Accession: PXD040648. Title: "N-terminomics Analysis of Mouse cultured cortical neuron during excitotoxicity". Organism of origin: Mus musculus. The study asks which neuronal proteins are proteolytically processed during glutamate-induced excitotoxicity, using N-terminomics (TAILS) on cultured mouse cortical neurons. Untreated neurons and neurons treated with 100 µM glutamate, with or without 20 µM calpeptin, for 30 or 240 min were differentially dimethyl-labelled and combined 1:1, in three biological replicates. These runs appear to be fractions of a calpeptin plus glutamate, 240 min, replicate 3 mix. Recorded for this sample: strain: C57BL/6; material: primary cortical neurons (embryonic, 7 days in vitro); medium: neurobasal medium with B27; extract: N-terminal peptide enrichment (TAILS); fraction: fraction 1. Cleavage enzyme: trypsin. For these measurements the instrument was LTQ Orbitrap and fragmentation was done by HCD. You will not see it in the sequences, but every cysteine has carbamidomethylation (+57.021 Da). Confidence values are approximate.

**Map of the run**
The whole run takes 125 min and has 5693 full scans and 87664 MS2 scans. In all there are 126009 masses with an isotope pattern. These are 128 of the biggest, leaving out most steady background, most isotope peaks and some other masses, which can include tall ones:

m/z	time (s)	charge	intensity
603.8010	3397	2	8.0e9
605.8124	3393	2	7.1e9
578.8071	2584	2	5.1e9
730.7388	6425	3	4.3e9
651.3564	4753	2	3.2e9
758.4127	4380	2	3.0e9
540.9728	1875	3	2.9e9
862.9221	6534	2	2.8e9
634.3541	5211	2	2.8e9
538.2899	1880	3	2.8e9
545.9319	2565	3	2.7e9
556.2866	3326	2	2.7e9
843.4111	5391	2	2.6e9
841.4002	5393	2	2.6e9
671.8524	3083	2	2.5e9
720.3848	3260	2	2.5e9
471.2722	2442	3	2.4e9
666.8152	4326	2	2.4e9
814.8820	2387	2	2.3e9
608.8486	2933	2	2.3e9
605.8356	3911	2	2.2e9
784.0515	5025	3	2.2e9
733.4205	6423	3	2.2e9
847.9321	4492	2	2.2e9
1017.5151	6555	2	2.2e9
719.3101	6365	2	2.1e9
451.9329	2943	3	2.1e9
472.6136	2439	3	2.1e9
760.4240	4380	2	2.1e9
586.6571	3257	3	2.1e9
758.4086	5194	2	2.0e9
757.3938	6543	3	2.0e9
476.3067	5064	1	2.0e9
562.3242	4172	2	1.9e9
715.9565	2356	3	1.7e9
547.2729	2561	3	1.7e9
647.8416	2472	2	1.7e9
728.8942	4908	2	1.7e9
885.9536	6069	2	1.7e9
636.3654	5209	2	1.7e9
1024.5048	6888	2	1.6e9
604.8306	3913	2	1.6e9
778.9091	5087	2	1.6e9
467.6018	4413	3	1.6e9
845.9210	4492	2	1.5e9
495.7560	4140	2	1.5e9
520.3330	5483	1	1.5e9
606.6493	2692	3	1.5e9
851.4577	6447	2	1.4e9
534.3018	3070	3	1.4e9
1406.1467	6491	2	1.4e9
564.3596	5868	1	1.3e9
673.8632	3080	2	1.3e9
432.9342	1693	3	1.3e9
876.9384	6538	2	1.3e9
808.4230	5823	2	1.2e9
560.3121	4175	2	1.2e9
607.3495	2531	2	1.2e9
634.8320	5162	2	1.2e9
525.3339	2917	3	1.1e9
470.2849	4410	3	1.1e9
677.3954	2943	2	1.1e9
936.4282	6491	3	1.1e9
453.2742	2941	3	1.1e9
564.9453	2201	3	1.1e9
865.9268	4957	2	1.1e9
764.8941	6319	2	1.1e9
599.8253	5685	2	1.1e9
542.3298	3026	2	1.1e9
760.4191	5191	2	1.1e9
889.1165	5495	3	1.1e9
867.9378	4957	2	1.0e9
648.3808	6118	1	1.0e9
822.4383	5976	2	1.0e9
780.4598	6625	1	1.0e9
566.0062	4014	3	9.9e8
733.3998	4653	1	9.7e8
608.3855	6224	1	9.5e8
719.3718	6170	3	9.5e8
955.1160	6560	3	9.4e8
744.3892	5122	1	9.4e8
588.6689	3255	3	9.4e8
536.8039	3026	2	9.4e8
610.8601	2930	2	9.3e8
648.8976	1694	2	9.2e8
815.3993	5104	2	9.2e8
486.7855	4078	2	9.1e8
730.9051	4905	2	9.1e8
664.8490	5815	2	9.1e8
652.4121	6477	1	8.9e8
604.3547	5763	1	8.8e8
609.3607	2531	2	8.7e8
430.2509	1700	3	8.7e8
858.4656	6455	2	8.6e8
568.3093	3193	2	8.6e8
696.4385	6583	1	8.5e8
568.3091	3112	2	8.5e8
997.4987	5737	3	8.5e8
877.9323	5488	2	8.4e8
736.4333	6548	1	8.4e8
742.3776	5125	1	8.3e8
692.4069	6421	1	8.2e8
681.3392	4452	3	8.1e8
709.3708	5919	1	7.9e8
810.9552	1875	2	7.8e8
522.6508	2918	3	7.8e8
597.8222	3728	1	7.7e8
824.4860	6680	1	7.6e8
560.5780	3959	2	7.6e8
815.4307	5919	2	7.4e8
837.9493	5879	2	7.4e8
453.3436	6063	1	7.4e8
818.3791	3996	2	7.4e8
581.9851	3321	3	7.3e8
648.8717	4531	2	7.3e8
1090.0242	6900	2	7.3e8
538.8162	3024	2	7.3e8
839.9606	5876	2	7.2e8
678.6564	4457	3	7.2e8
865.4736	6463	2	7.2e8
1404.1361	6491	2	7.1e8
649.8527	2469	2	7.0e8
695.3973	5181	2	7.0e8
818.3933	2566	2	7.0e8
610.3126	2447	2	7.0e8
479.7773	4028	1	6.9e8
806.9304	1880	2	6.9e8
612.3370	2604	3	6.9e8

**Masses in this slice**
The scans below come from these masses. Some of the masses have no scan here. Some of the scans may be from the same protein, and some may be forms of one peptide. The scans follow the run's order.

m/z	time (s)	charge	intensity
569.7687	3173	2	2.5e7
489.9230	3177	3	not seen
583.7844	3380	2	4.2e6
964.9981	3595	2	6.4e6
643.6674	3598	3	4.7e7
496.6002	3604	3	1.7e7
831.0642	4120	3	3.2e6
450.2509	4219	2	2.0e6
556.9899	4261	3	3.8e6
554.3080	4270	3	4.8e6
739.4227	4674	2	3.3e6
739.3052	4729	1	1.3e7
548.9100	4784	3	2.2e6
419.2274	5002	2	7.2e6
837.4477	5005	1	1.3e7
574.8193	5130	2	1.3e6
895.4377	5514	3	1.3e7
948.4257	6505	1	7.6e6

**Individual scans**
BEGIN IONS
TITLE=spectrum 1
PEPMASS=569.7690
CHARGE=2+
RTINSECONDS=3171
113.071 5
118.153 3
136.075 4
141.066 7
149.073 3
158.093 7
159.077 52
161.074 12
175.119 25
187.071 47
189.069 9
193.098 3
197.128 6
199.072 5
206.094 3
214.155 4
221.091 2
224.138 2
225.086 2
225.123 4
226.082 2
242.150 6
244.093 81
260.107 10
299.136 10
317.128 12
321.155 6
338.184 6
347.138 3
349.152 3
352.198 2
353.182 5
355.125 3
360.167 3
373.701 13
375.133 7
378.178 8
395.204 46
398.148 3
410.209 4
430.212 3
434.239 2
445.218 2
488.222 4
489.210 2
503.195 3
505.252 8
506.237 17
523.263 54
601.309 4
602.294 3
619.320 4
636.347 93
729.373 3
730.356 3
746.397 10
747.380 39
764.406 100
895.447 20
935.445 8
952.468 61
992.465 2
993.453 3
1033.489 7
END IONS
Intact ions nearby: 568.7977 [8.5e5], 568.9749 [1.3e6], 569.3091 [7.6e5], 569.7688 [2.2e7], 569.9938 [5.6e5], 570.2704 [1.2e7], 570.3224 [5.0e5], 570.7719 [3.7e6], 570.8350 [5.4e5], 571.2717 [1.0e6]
Peak identities:
y6: 764.406
y5: 636.347
b3: 244.093
y8: 952.468
y4: 523.263
a2: 159.077
b2: 187.071
y3: 395.204
y6-NH3: 747.380
y1: 175.119
y7: 895.447
y4-NH3: 506.237
internal GM-CO: 161.074
internal GMQ: 317.128
internal MQ: 260.107
internal GM: 189.069
y8-NH3: 935.445
y3-NH3: 378.178
y4-H2O: 505.252
y1-NH3: 158.093
b4: 375.133
internal QL: 242.150
y2: 338.184
y2-NH3: 321.155
immonium Y: 136.075
y5-NH3: 619.320
internal QL-CO: 214.155
internal GY-CO: 193.098
internal QGY: 349.152
internal GMQL: 430.212
a4: 347.138
b5: 503.195
b3-H2O: 226.082
internal GY: 221.091
Best match: DAGMQLQGYR
Posterior probability: 0.99
Source protein: Aspartate aminotransferase, mitochondrial (Got2, P05202)

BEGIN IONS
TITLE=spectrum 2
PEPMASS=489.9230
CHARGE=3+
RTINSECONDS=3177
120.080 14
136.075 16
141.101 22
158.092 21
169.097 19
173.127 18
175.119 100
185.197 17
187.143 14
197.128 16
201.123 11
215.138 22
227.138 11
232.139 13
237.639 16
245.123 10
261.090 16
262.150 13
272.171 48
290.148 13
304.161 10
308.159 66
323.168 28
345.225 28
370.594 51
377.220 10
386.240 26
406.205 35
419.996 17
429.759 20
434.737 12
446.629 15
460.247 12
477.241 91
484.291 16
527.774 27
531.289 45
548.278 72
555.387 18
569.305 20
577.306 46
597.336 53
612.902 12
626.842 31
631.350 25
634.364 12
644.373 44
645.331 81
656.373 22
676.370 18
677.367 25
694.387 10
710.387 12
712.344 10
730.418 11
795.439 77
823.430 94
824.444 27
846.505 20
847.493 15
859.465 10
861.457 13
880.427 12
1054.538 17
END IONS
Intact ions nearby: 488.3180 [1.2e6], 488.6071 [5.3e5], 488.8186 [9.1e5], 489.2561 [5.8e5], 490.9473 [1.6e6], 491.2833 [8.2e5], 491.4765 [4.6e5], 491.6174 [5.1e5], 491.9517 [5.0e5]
Peak identities:
y1: 175.119
b7: 823.430
y5: 477.241
y7: 645.331
a7: 795.439
y6: 548.278
b5: 597.336
y4: 406.205
y7++: 323.168
b6-NH3: 677.367
y1-NH3: 158.092
b6-H2O: 676.370
y2: 262.150
b2: 227.138
y2-NH3: 245.123
b6: 694.387
Best match: [+42.0106]-ALVRDPEPAAGSSR
Posterior probability: 0.99
Source protein: Rab11 family-interacting protein 5 (Rab11fip5, Q8R361)

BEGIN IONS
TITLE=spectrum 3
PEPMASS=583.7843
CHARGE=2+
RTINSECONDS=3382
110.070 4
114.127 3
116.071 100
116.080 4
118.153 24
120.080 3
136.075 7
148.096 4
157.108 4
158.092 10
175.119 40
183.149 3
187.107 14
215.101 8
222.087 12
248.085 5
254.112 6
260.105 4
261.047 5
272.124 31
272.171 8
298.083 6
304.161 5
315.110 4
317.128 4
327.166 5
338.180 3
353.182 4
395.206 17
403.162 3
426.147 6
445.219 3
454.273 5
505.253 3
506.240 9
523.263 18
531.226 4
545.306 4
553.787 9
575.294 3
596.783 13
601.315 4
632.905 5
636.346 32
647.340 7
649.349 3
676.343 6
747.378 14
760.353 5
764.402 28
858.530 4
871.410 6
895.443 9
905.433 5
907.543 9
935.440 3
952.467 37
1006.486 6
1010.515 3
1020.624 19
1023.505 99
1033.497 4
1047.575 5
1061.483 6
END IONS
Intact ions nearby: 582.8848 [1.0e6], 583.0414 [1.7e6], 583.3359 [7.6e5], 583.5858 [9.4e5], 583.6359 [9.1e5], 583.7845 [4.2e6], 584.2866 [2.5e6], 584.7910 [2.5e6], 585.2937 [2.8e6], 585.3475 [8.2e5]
Against scan 1, this peptide measures about 28.03 Da heavier. The peaks in common include that scan's y1, y2, y3, y4, y5, y6, y7 and y8. Shifted by that mass: that scan's b2 to 215.101, b3 to 272.124, b4 to 403.162, b5 to 531.226.
Peak identities:
a1: 116.071
y9: 1023.505
y1: 175.119
y8: 952.467
y5: 636.346
b3: 272.124
y6: 764.402
y4: 523.263
y3: 395.206
a2: 187.107
y6-NH3: 747.378
y1-NH3: 158.092
y7: 895.443
y4-NH3: 506.240
b2: 215.101
immonium Y: 136.075
b3-H2O: 254.112
y9-NH3: 1006.486
internal MQ: 260.105
internal GMQ: 317.128
b5: 531.226
y1-H2O: 157.108
y4-H2O: 505.253
y2: 338.180
b4: 403.162
y8-NH3: 935.440
Best match: [+28.0313]-DAGMQLQGYR
Posterior probability: 0.90
Source protein: Aspartate aminotransferase, mitochondrial (Got2, P05202)

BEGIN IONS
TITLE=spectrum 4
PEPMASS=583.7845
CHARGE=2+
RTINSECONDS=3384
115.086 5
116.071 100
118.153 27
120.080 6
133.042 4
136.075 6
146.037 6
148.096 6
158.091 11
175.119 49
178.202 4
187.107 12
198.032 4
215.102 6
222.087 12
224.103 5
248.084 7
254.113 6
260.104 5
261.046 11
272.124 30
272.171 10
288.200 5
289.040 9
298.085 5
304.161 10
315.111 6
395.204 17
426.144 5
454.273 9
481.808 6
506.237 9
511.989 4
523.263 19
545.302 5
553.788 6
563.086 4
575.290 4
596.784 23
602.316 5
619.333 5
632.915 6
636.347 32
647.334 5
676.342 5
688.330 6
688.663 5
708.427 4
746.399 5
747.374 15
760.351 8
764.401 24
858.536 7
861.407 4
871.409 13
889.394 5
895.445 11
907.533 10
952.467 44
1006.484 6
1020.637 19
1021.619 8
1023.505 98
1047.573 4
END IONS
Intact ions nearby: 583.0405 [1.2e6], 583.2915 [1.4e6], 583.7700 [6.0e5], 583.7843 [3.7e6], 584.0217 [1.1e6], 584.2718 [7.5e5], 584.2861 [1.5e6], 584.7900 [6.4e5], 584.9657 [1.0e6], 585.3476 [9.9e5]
The same precursor as scan 3 and at about the same time. Shared peaks include scan 3's y1, y3, y4, y5, y6, y7, y8 and y9.
Peak identities:
a1: 116.071
y9: 1023.505
y1: 175.119
y8: 952.467
y5: 636.347
b3: 272.124
y6: 764.401
y4: 523.263
y3: 395.204
y6-NH3: 747.374
a2: 187.107
y1-NH3: 158.091
y7: 895.445
y4-NH3: 506.237
y9-NH3: 1006.484
b2: 215.102
b3-H2O: 254.113
immonium Y: 136.075
Best match: [+28.0313]-DAGMQLQGYR
Posterior probability: 0.90
Source protein: Aspartate aminotransferase, mitochondrial (Got2, P05202)

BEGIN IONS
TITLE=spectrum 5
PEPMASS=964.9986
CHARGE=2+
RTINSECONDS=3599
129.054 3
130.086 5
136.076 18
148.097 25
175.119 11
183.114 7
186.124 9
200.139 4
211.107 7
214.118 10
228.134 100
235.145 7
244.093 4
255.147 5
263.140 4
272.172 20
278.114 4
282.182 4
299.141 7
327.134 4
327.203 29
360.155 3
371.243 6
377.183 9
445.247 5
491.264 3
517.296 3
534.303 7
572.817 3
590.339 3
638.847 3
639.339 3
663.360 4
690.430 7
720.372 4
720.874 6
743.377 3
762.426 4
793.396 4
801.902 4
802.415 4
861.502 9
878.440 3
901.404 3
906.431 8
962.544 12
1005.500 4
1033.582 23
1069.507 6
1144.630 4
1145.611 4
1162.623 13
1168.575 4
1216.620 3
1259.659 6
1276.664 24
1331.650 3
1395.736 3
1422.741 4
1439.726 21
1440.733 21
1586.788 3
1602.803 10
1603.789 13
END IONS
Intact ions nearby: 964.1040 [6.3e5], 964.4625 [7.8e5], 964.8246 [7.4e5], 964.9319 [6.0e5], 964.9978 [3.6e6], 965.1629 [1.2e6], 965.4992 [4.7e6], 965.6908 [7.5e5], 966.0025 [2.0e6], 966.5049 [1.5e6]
Peak identities:
b2: 228.134
b3: 327.203
y11: 1276.664
y9: 1033.582
y12 isotope: 1440.733
y12: 1439.726
y2: 272.172
immonium Y: 136.076
y10: 1162.623
y8: 962.544
y1: 175.119
internal NV: 214.118
y13: 1602.803
y7: 861.502
internal NV-CO: 186.124
internal NVY: 377.183
y4: 534.303
y5: 690.430
b2-NH3: 211.107
internal YY-CO: 299.141
internal VY-CO: 235.145
y3: 371.243
y12++ isotope: 720.874
y2-NH3: 255.147
y13++: 801.902
a2: 200.139
internal YY: 327.134
internal NE: 244.093
y13-NH3++: 793.396
internal VY: 263.140
internal YN: 278.114
y10-NH3: 1145.611
y10-H2O: 1144.630
y12++: 720.372
y9++: 517.296
internal GNK[+28.0313]Y: 491.264
y10-H2O++: 572.817
Best match: INVYYNEATGNK[+28.0313]YVPR
Posterior probability: 0.90
Source protein: Tubulin beta-2B chain (Tubb2b, Q9CWF2)

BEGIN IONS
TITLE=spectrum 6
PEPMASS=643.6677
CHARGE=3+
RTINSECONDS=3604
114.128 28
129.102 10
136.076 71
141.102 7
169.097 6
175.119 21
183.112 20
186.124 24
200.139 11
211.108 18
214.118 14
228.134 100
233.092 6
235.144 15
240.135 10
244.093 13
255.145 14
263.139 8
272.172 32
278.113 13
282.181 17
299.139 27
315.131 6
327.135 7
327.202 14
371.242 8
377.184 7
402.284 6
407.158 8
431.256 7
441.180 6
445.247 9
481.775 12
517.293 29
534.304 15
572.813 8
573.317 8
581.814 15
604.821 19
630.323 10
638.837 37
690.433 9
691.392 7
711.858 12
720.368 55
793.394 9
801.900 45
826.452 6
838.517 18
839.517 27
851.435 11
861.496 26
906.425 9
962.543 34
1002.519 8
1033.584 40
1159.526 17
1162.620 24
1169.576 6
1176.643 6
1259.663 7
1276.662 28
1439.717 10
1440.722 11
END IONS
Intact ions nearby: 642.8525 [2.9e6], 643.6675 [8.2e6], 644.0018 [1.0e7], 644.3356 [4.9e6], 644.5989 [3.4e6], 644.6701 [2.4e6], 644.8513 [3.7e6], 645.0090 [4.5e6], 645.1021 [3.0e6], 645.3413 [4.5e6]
Same neutral mass as scan 5, at another charge and at about the same time. Shared peaks include scan 5's y8, y9, y9++, y10, y11, y12, y12++ and y13++.
Peak identities:
b2: 228.134
immonium Y: 136.076
y12++: 720.368
y13++: 801.900
y9: 1033.584
y11++: 638.837
y8: 962.543
y2: 272.172
y9++: 517.293
y11: 1276.662
internal YY-CO: 299.139
y7: 861.496
y3++: 186.124
y10: 1162.620
y1: 175.119
b2-NH3: 211.108
y10++: 581.814
internal VY-CO: 235.144
y4: 534.304
b3: 327.202
internal NV: 214.118
y2-NH3: 255.145
internal NE: 244.093
internal YN: 278.113
y12-NH3++: 711.858
y8++: 481.775
y14++: 851.435
y12 isotope: 1440.722
a2: 200.139
y12: 1439.717
y11-NH3++: 630.323
y5: 690.433
y13-NH3++: 793.394
y3: 371.242
y10-H2O++ isotope: 573.317
y10-H2O++: 572.813
internal YNE: 407.158
internal VY: 263.139
internal YY: 327.135
internal NVY: 377.184
y7++: 431.256
internal YYN: 441.180
internal NEA: 315.131
Best match: INVYYNEATGNK[+28.0313]YVPR
Posterior probability: 0.90
Source protein: Tubulin beta-2B chain (Tubb2b, Q9CWF2)

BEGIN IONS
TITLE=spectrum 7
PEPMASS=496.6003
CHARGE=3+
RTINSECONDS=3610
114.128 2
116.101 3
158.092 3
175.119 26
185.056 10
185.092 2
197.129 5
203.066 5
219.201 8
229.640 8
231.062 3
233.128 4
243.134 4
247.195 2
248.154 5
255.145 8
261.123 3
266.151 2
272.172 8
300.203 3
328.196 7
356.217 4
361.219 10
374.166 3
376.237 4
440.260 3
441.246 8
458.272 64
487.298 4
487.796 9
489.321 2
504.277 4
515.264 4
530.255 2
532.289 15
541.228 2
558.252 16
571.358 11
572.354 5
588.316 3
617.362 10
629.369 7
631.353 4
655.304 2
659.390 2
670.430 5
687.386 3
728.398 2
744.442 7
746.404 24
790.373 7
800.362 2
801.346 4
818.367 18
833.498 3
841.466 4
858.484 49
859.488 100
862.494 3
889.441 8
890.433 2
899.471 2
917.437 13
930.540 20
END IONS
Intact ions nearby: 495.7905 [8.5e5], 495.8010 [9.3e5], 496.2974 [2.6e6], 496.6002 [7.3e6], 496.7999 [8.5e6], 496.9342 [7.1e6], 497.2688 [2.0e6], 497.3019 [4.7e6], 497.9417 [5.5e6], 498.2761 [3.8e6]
Peak identities:
y4: 458.272
y1: 175.119
y8: 930.540
b7: 818.367
b5: 558.252
b8: 917.437
y5: 571.358
y3: 361.219
a8: 889.441
y4-NH3: 441.246
y4++: 229.640
y11++: 629.369
internal NGK[+28.0313]: 328.196
a7: 790.373
y6: 670.430
y10++: 572.354
a2: 203.066
b7-NH3: 801.346
y1-NH3: 158.092
b2: 231.062
y4-H2O: 440.260
a5: 530.255
b6: 655.304
b7-H2O: 800.362
b5-NH3: 541.228
Best match: DDNGK[+28.0313]PYVLPSVR
Posterior probability: 0.85
Source protein: Aspartate aminotransferase, mitochondrial (Got2, P05202)

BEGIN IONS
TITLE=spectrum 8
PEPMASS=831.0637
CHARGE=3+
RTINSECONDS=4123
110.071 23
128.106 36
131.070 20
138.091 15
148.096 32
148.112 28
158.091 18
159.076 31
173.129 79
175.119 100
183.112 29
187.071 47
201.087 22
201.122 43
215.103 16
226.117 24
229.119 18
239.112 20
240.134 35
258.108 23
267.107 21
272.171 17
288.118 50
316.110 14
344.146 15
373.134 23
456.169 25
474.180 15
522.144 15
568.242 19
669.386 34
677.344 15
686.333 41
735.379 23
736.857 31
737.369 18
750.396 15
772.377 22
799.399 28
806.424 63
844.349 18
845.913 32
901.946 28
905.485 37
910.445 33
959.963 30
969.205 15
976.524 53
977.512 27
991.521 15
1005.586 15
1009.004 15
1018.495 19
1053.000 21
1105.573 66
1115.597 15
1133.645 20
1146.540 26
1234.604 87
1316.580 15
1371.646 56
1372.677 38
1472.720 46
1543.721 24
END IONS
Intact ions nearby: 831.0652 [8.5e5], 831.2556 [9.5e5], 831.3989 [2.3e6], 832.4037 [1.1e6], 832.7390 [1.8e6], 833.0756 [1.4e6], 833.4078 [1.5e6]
Peak identities: no ion series assigned
Best match: unidentified

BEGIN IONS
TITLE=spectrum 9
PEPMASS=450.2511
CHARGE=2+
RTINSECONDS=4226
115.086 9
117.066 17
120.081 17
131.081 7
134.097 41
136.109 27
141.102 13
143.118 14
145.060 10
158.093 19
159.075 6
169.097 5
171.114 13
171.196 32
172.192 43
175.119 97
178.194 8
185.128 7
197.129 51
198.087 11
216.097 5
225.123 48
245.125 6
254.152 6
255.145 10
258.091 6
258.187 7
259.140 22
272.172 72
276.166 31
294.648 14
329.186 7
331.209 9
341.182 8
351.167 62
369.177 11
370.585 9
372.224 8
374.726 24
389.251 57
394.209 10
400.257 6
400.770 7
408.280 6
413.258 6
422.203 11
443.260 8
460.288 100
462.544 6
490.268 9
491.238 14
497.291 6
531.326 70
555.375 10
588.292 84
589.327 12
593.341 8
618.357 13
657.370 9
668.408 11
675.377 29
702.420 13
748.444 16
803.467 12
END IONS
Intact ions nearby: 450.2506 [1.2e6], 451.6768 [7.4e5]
Peak identities:
y4: 460.288
y1: 175.119
y5: 531.326
b4-H2O: 351.167
y3: 389.251
a2: 197.129
b2: 225.123
y2: 276.166
y7: 675.377
y2-NH3: 259.140
y1-NH3: 158.093
internal GS-CO: 117.066
internal LG-CO: 143.118
internal LG: 171.114
y6: 618.357
b5-H2O: 422.203
internal GSA-H2O: 198.087
b4: 369.177
internal GS: 145.060
y7-H2O: 657.370
y3-NH3: 372.224
y4-NH3: 443.260
a4: 341.182
internal AL: 185.128
y7-H2O++: 329.186
internal SA-CO: 131.081
a3: 254.152
internal SA: 159.075
internal GSA: 216.097
Best match: [-17.0265]-QLGSAALTR
Posterior probability: 0.99
Source protein: ADP-ribosylation factor GTPase-activating protein 2 (Arfgap2, Q99K28)

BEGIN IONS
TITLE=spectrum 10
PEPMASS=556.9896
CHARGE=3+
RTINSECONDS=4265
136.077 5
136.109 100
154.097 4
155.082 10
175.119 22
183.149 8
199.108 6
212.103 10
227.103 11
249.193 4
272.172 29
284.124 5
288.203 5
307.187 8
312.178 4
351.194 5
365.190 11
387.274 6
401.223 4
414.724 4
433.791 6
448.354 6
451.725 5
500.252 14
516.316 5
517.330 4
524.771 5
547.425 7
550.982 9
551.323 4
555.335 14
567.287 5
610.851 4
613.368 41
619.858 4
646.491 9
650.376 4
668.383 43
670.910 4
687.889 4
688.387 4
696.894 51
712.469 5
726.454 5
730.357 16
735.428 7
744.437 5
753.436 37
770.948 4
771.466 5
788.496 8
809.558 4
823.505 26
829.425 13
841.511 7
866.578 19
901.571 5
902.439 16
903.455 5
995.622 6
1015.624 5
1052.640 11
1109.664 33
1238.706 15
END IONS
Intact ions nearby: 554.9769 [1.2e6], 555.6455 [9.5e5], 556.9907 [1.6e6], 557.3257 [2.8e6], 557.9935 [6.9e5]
Peak identities:
a1: 136.109
y13++: 696.894
y12++: 668.383
y14++: 753.436
y10: 1109.664
y1: 175.119
y7: 866.578
y11: 1238.706
y10++: 555.335
internal PE: 227.103
y9: 1052.640
internal GP: 155.082
y5: 646.491
y4: 547.425
internal PE-CO: 199.108
y8: 995.622
y3: 448.354
y7++: 433.791
internal GPE: 284.124
y2: 288.203
y14-H2O++: 744.437
immonium Y: 136.077
y13-NH3++: 688.387
y13-H2O++: 687.889
y6: 809.558
y11-H2O++: 610.851
y11++: 619.858
a2: 249.193
Best match: [+32.0564]-MLGPEGGEGYVVK[+32.0564]LR
Posterior probability: 0.90
Source protein: Heterogeneous nuclear ribonucleoprotein F (Hnrnpf, Q9Z2X1)

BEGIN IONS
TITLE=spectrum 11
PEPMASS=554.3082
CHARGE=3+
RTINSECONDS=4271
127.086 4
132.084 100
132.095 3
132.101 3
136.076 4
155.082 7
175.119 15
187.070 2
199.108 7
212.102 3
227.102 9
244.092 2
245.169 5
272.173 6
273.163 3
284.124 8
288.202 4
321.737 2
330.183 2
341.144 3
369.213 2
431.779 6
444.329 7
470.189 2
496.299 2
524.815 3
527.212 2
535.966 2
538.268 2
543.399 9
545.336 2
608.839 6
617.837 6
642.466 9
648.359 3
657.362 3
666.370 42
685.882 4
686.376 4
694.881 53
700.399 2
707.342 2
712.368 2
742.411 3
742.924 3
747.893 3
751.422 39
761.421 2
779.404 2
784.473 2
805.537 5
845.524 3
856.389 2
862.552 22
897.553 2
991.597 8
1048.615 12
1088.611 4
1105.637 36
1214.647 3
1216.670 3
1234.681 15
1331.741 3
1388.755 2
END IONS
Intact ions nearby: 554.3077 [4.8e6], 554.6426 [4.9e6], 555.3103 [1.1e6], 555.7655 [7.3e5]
Peak identities:
a1: 132.084
y13++: 694.881
y12++: 666.370
y14++: 751.422
y10: 1105.637
y7: 862.552
y11: 1234.681
y1: 175.119
y9: 1048.615
y4: 543.399
internal PE: 227.102
y5: 642.466
y8: 991.597
internal GPE: 284.124
y3: 444.329
internal GP: 155.082
internal PE-CO: 199.108
y7++: 431.779
y11++: 617.837
y11-H2O++: 608.839
a2: 245.169
y6: 805.537
y2: 288.202
immonium Y: 136.076
y13-H2O++: 685.882
internal GP-CO: 127.086
y10-NH3: 1088.611
b2: 273.163
y12: 1331.741
y7-NH3: 845.524
y14-H2O++: 742.411
internal GPEG: 341.144
y11-H2O: 1216.670
y9++: 524.815
y12-H2O++: 657.362
y13: 1388.755
internal EG: 187.070
b3: 330.183
y5++: 321.737
b9: 856.389
internal PEGGEG: 527.212
internal PEGGE: 470.189
b5-H2O: 538.268
internal EGG: 244.092
y8++: 496.299
Best match: [+28.0313]-MLGPEGGEGYVVK[+28.0313]LR
Posterior probability: 0.90
Source protein: Heterogeneous nuclear ribonucleoprotein F (Hnrnpf, Q9Z2X1)

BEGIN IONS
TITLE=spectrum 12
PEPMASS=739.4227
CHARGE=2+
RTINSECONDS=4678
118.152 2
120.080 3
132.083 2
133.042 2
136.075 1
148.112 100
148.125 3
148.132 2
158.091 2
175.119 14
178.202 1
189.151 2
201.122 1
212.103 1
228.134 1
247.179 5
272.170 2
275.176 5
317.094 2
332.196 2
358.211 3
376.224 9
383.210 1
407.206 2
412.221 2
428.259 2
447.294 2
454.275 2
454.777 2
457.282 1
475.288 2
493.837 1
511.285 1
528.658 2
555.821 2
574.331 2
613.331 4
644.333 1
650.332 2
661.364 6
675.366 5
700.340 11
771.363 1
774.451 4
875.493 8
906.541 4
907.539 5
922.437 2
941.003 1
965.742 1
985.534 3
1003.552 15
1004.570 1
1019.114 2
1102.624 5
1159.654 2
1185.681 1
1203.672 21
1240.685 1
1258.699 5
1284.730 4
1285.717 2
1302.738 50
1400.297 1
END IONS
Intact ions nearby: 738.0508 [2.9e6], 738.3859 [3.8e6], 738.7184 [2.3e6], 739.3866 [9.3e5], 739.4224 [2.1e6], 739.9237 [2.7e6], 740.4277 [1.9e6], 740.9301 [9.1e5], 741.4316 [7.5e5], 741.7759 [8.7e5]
Peak identities:
a1: 148.112
y13: 1302.738
y12: 1203.672
y10: 1003.552
y1: 175.119
b3: 376.224
y9: 875.493
y7: 661.364
y11: 1102.624
a2: 247.179
b2: 275.176
y13-H2O: 1284.730
y8: 774.451
b3-H2O: 358.211
y10-H2O: 985.534
immonium F: 120.080
b4: 475.288
b13-H2O: 1285.717
y1-NH3: 158.091
y6: 574.331
a4: 447.294
y7-NH3: 644.333
internal VQ: 228.134
internal VT: 201.122
b4-H2O: 457.282
Best match: [+28.0313]-FVTVQTISGTGALR
Posterior probability: 0.90
Source protein: Aspartate aminotransferase, mitochondrial (Got2, P05202)

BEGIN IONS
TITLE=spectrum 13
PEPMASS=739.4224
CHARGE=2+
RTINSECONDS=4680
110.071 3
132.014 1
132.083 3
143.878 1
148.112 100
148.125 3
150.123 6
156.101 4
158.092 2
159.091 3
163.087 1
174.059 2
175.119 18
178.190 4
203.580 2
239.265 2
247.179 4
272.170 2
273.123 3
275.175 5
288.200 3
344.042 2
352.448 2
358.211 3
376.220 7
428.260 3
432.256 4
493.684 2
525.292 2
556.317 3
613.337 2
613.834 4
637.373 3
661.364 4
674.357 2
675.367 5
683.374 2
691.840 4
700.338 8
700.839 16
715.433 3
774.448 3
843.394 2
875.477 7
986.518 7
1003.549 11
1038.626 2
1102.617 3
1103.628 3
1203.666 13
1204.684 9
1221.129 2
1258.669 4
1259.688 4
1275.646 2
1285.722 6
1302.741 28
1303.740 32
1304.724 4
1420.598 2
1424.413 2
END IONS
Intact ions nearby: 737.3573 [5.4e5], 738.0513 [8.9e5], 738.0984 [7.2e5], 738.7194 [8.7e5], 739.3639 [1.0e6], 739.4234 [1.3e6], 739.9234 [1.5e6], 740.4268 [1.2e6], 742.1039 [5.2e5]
The same precursor as scan 12 and at about the same time. The peaks in common include scan 12's b3, y1, y7, y8, y10, y11, y12 and y13.
Peak identities:
a1: 148.112
b13: 1303.740
y13: 1302.741
y1: 175.119
y12: 1203.666
y10: 1003.549
b3: 376.220
y10-NH3: 986.518
b13-H2O: 1285.722
b2: 275.175
a2: 247.179
y7: 661.364
y11 isotope: 1103.628
y8: 774.448
b3-H2O: 358.211
y2: 288.200
y11: 1102.617
y6-H2O: 556.317
y1-NH3: 158.092
Best match: [+28.0313]-FVTVQTISGTGALR
Posterior probability: 0.90
Source protein: Aspartate aminotransferase, mitochondrial (Got2, P05202)

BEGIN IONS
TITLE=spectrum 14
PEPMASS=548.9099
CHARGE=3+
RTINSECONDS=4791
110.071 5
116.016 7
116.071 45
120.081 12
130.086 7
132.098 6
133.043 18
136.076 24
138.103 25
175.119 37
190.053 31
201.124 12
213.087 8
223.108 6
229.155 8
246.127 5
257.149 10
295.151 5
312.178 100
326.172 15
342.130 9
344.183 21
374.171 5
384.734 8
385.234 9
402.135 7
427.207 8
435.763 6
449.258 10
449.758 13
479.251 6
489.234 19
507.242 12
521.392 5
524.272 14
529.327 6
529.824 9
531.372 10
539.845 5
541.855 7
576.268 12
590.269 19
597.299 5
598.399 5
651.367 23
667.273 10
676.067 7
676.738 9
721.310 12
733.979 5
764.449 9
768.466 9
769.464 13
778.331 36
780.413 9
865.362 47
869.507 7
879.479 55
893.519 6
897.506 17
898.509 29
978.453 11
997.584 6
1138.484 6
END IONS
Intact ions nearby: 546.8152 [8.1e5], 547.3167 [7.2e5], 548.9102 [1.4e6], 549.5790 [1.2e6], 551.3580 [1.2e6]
Peak identities:
y2: 312.178
y7: 865.362
a1: 116.071
y1: 175.119
y6: 778.331
immonium Y: 136.076
b3: 344.183
b4-H2O: 489.234
y4: 590.269
immonium C(cam): 133.043
b3-H2O: 326.172
b4: 507.242
internal LS: 201.124
y5: 721.310
y8: 978.453
b5: 667.273
b2: 257.149
y3: 427.207
a2: 229.155
y9: 1138.484
a4: 479.251
immonium H: 110.071
y2-NH3: 295.151
Best match: [+28.0313]-DLSYCLSGMYDHR
Posterior probability: 0.90
Source protein: Heterogeneous nuclear ribonucleoprotein F (Hnrnpf, Q9Z2X1)

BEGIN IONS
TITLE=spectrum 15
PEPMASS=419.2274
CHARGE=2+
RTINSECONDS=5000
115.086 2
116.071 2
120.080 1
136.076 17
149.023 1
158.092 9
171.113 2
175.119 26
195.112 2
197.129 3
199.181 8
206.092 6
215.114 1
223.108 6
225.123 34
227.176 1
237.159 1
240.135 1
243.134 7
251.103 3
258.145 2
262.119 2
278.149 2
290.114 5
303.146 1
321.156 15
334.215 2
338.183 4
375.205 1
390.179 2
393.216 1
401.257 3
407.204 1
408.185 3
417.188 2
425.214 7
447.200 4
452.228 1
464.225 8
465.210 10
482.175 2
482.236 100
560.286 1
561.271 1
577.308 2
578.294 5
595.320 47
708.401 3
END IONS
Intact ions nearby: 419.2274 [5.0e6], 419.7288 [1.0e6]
Peak identities:
y4: 482.236
y5: 595.320
b2-H2O: 225.123
y1: 175.119
immonium Y: 136.076
y2-NH3: 321.156
y4-NH3: 465.210
y1-NH3: 158.092
y4-H2O: 464.225
internal LL-CO: 199.181
b2: 243.134
y3: 425.214
internal SY-CO: 223.108
y5-NH3: 578.294
y2: 338.183
y3-NH3: 408.185
internal SY: 251.103
y6: 708.401
internal LG: 171.113
y5-H2O: 577.308
internal LGS: 258.145
y3-H2O: 407.204
internal LGS-H2O: 240.135
internal LL: 227.176
Best match: [+42.0106]-SLLGSYR
Posterior probability: 0.98
Source protein: Isoform 3 of Auxilin (Dnajc6, Q80TZ3-3)

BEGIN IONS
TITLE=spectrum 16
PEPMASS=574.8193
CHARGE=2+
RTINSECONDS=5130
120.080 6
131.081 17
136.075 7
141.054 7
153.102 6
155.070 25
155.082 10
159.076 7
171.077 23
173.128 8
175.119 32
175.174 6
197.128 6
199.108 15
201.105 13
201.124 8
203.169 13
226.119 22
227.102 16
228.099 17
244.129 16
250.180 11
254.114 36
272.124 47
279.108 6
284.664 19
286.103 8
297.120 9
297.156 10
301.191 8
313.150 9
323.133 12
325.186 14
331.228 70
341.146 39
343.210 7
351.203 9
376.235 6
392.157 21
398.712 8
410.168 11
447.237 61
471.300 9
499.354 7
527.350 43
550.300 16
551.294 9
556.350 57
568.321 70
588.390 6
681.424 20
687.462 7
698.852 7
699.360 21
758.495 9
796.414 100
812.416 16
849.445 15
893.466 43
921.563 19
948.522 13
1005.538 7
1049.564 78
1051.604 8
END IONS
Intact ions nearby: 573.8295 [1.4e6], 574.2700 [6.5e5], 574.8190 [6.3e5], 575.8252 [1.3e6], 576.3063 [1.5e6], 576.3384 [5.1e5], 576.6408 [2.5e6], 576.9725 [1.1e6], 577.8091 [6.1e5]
Peak identities:
y9: 1049.564
y1: 175.119
y4: 550.300
y7: 849.445
y8: 948.522
b2: 201.124
a2: 173.128
immonium F: 120.080
Best match: [+28.0313]-ATVALDEVFR
Posterior probability: 0.40
Source protein: Rab11 family-interacting protein 5 (Rab11fip5, Q8R361), if the peptide is right

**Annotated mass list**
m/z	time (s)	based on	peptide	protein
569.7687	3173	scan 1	DAGMQLQGYR	Got2
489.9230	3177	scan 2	[+42.0106]-ALVRDPEPAAGSSR	Rab11fip5
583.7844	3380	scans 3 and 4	[+28.0313]-DAGMQLQGYR	Got2
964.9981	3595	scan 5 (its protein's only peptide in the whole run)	INVYYNEATGNK[+28.0313]YVPR	Tubb2b (rests on one peptide)
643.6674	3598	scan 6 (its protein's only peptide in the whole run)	INVYYNEATGNK[+28.0313]YVPR	Tubb2b (rests on one peptide)
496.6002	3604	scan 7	DDNGK[+28.0313]PYVLPSVR	Got2
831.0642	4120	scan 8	unlabelled	-
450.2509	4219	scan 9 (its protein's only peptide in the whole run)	[-17.0265]-QLGSAALTR	Arfgap2 (rests on one peptide)
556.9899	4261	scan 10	[+32.0564]-MLGPEGGEGYVVK[+32.0564]LR	Hnrnpf
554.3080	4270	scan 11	[+28.0313]-MLGPEGGEGYVVK[+28.0313]LR	Hnrnpf
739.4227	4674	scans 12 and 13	[+28.0313]-FVTVQTISGTGALR	Got2
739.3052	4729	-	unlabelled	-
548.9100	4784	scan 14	[+28.0313]-DLSYCLSGMYDHR	Hnrnpf
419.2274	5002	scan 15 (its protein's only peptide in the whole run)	[+42.0106]-SLLGSYR	Dnajc6 (rests on one peptide)
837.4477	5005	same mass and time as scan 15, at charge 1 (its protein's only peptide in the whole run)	[+42.0106]-SLLGSYR	Dnajc6 (rests on one peptide)
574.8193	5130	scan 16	[+28.0313]-ATVALDEVFR (only a guess)	Rab11fip5, if the peptide is right
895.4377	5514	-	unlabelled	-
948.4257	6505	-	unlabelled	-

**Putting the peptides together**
- Scans 1, 3, 4, 7, 12 and 13: 3 peptides of Aspartate aminotransferase, mitochondrial (Got2, P05202). These scans cover residues 69-81, 126-139 and 171-180 of its 430 residues.
- Scans 10, 11 and 14: 2 peptides of Heterogeneous nuclear ribonucleoprotein F (Hnrnpf, Q9Z2X1). These scans cover residues 2-16 and 263-275 of its 415 residues.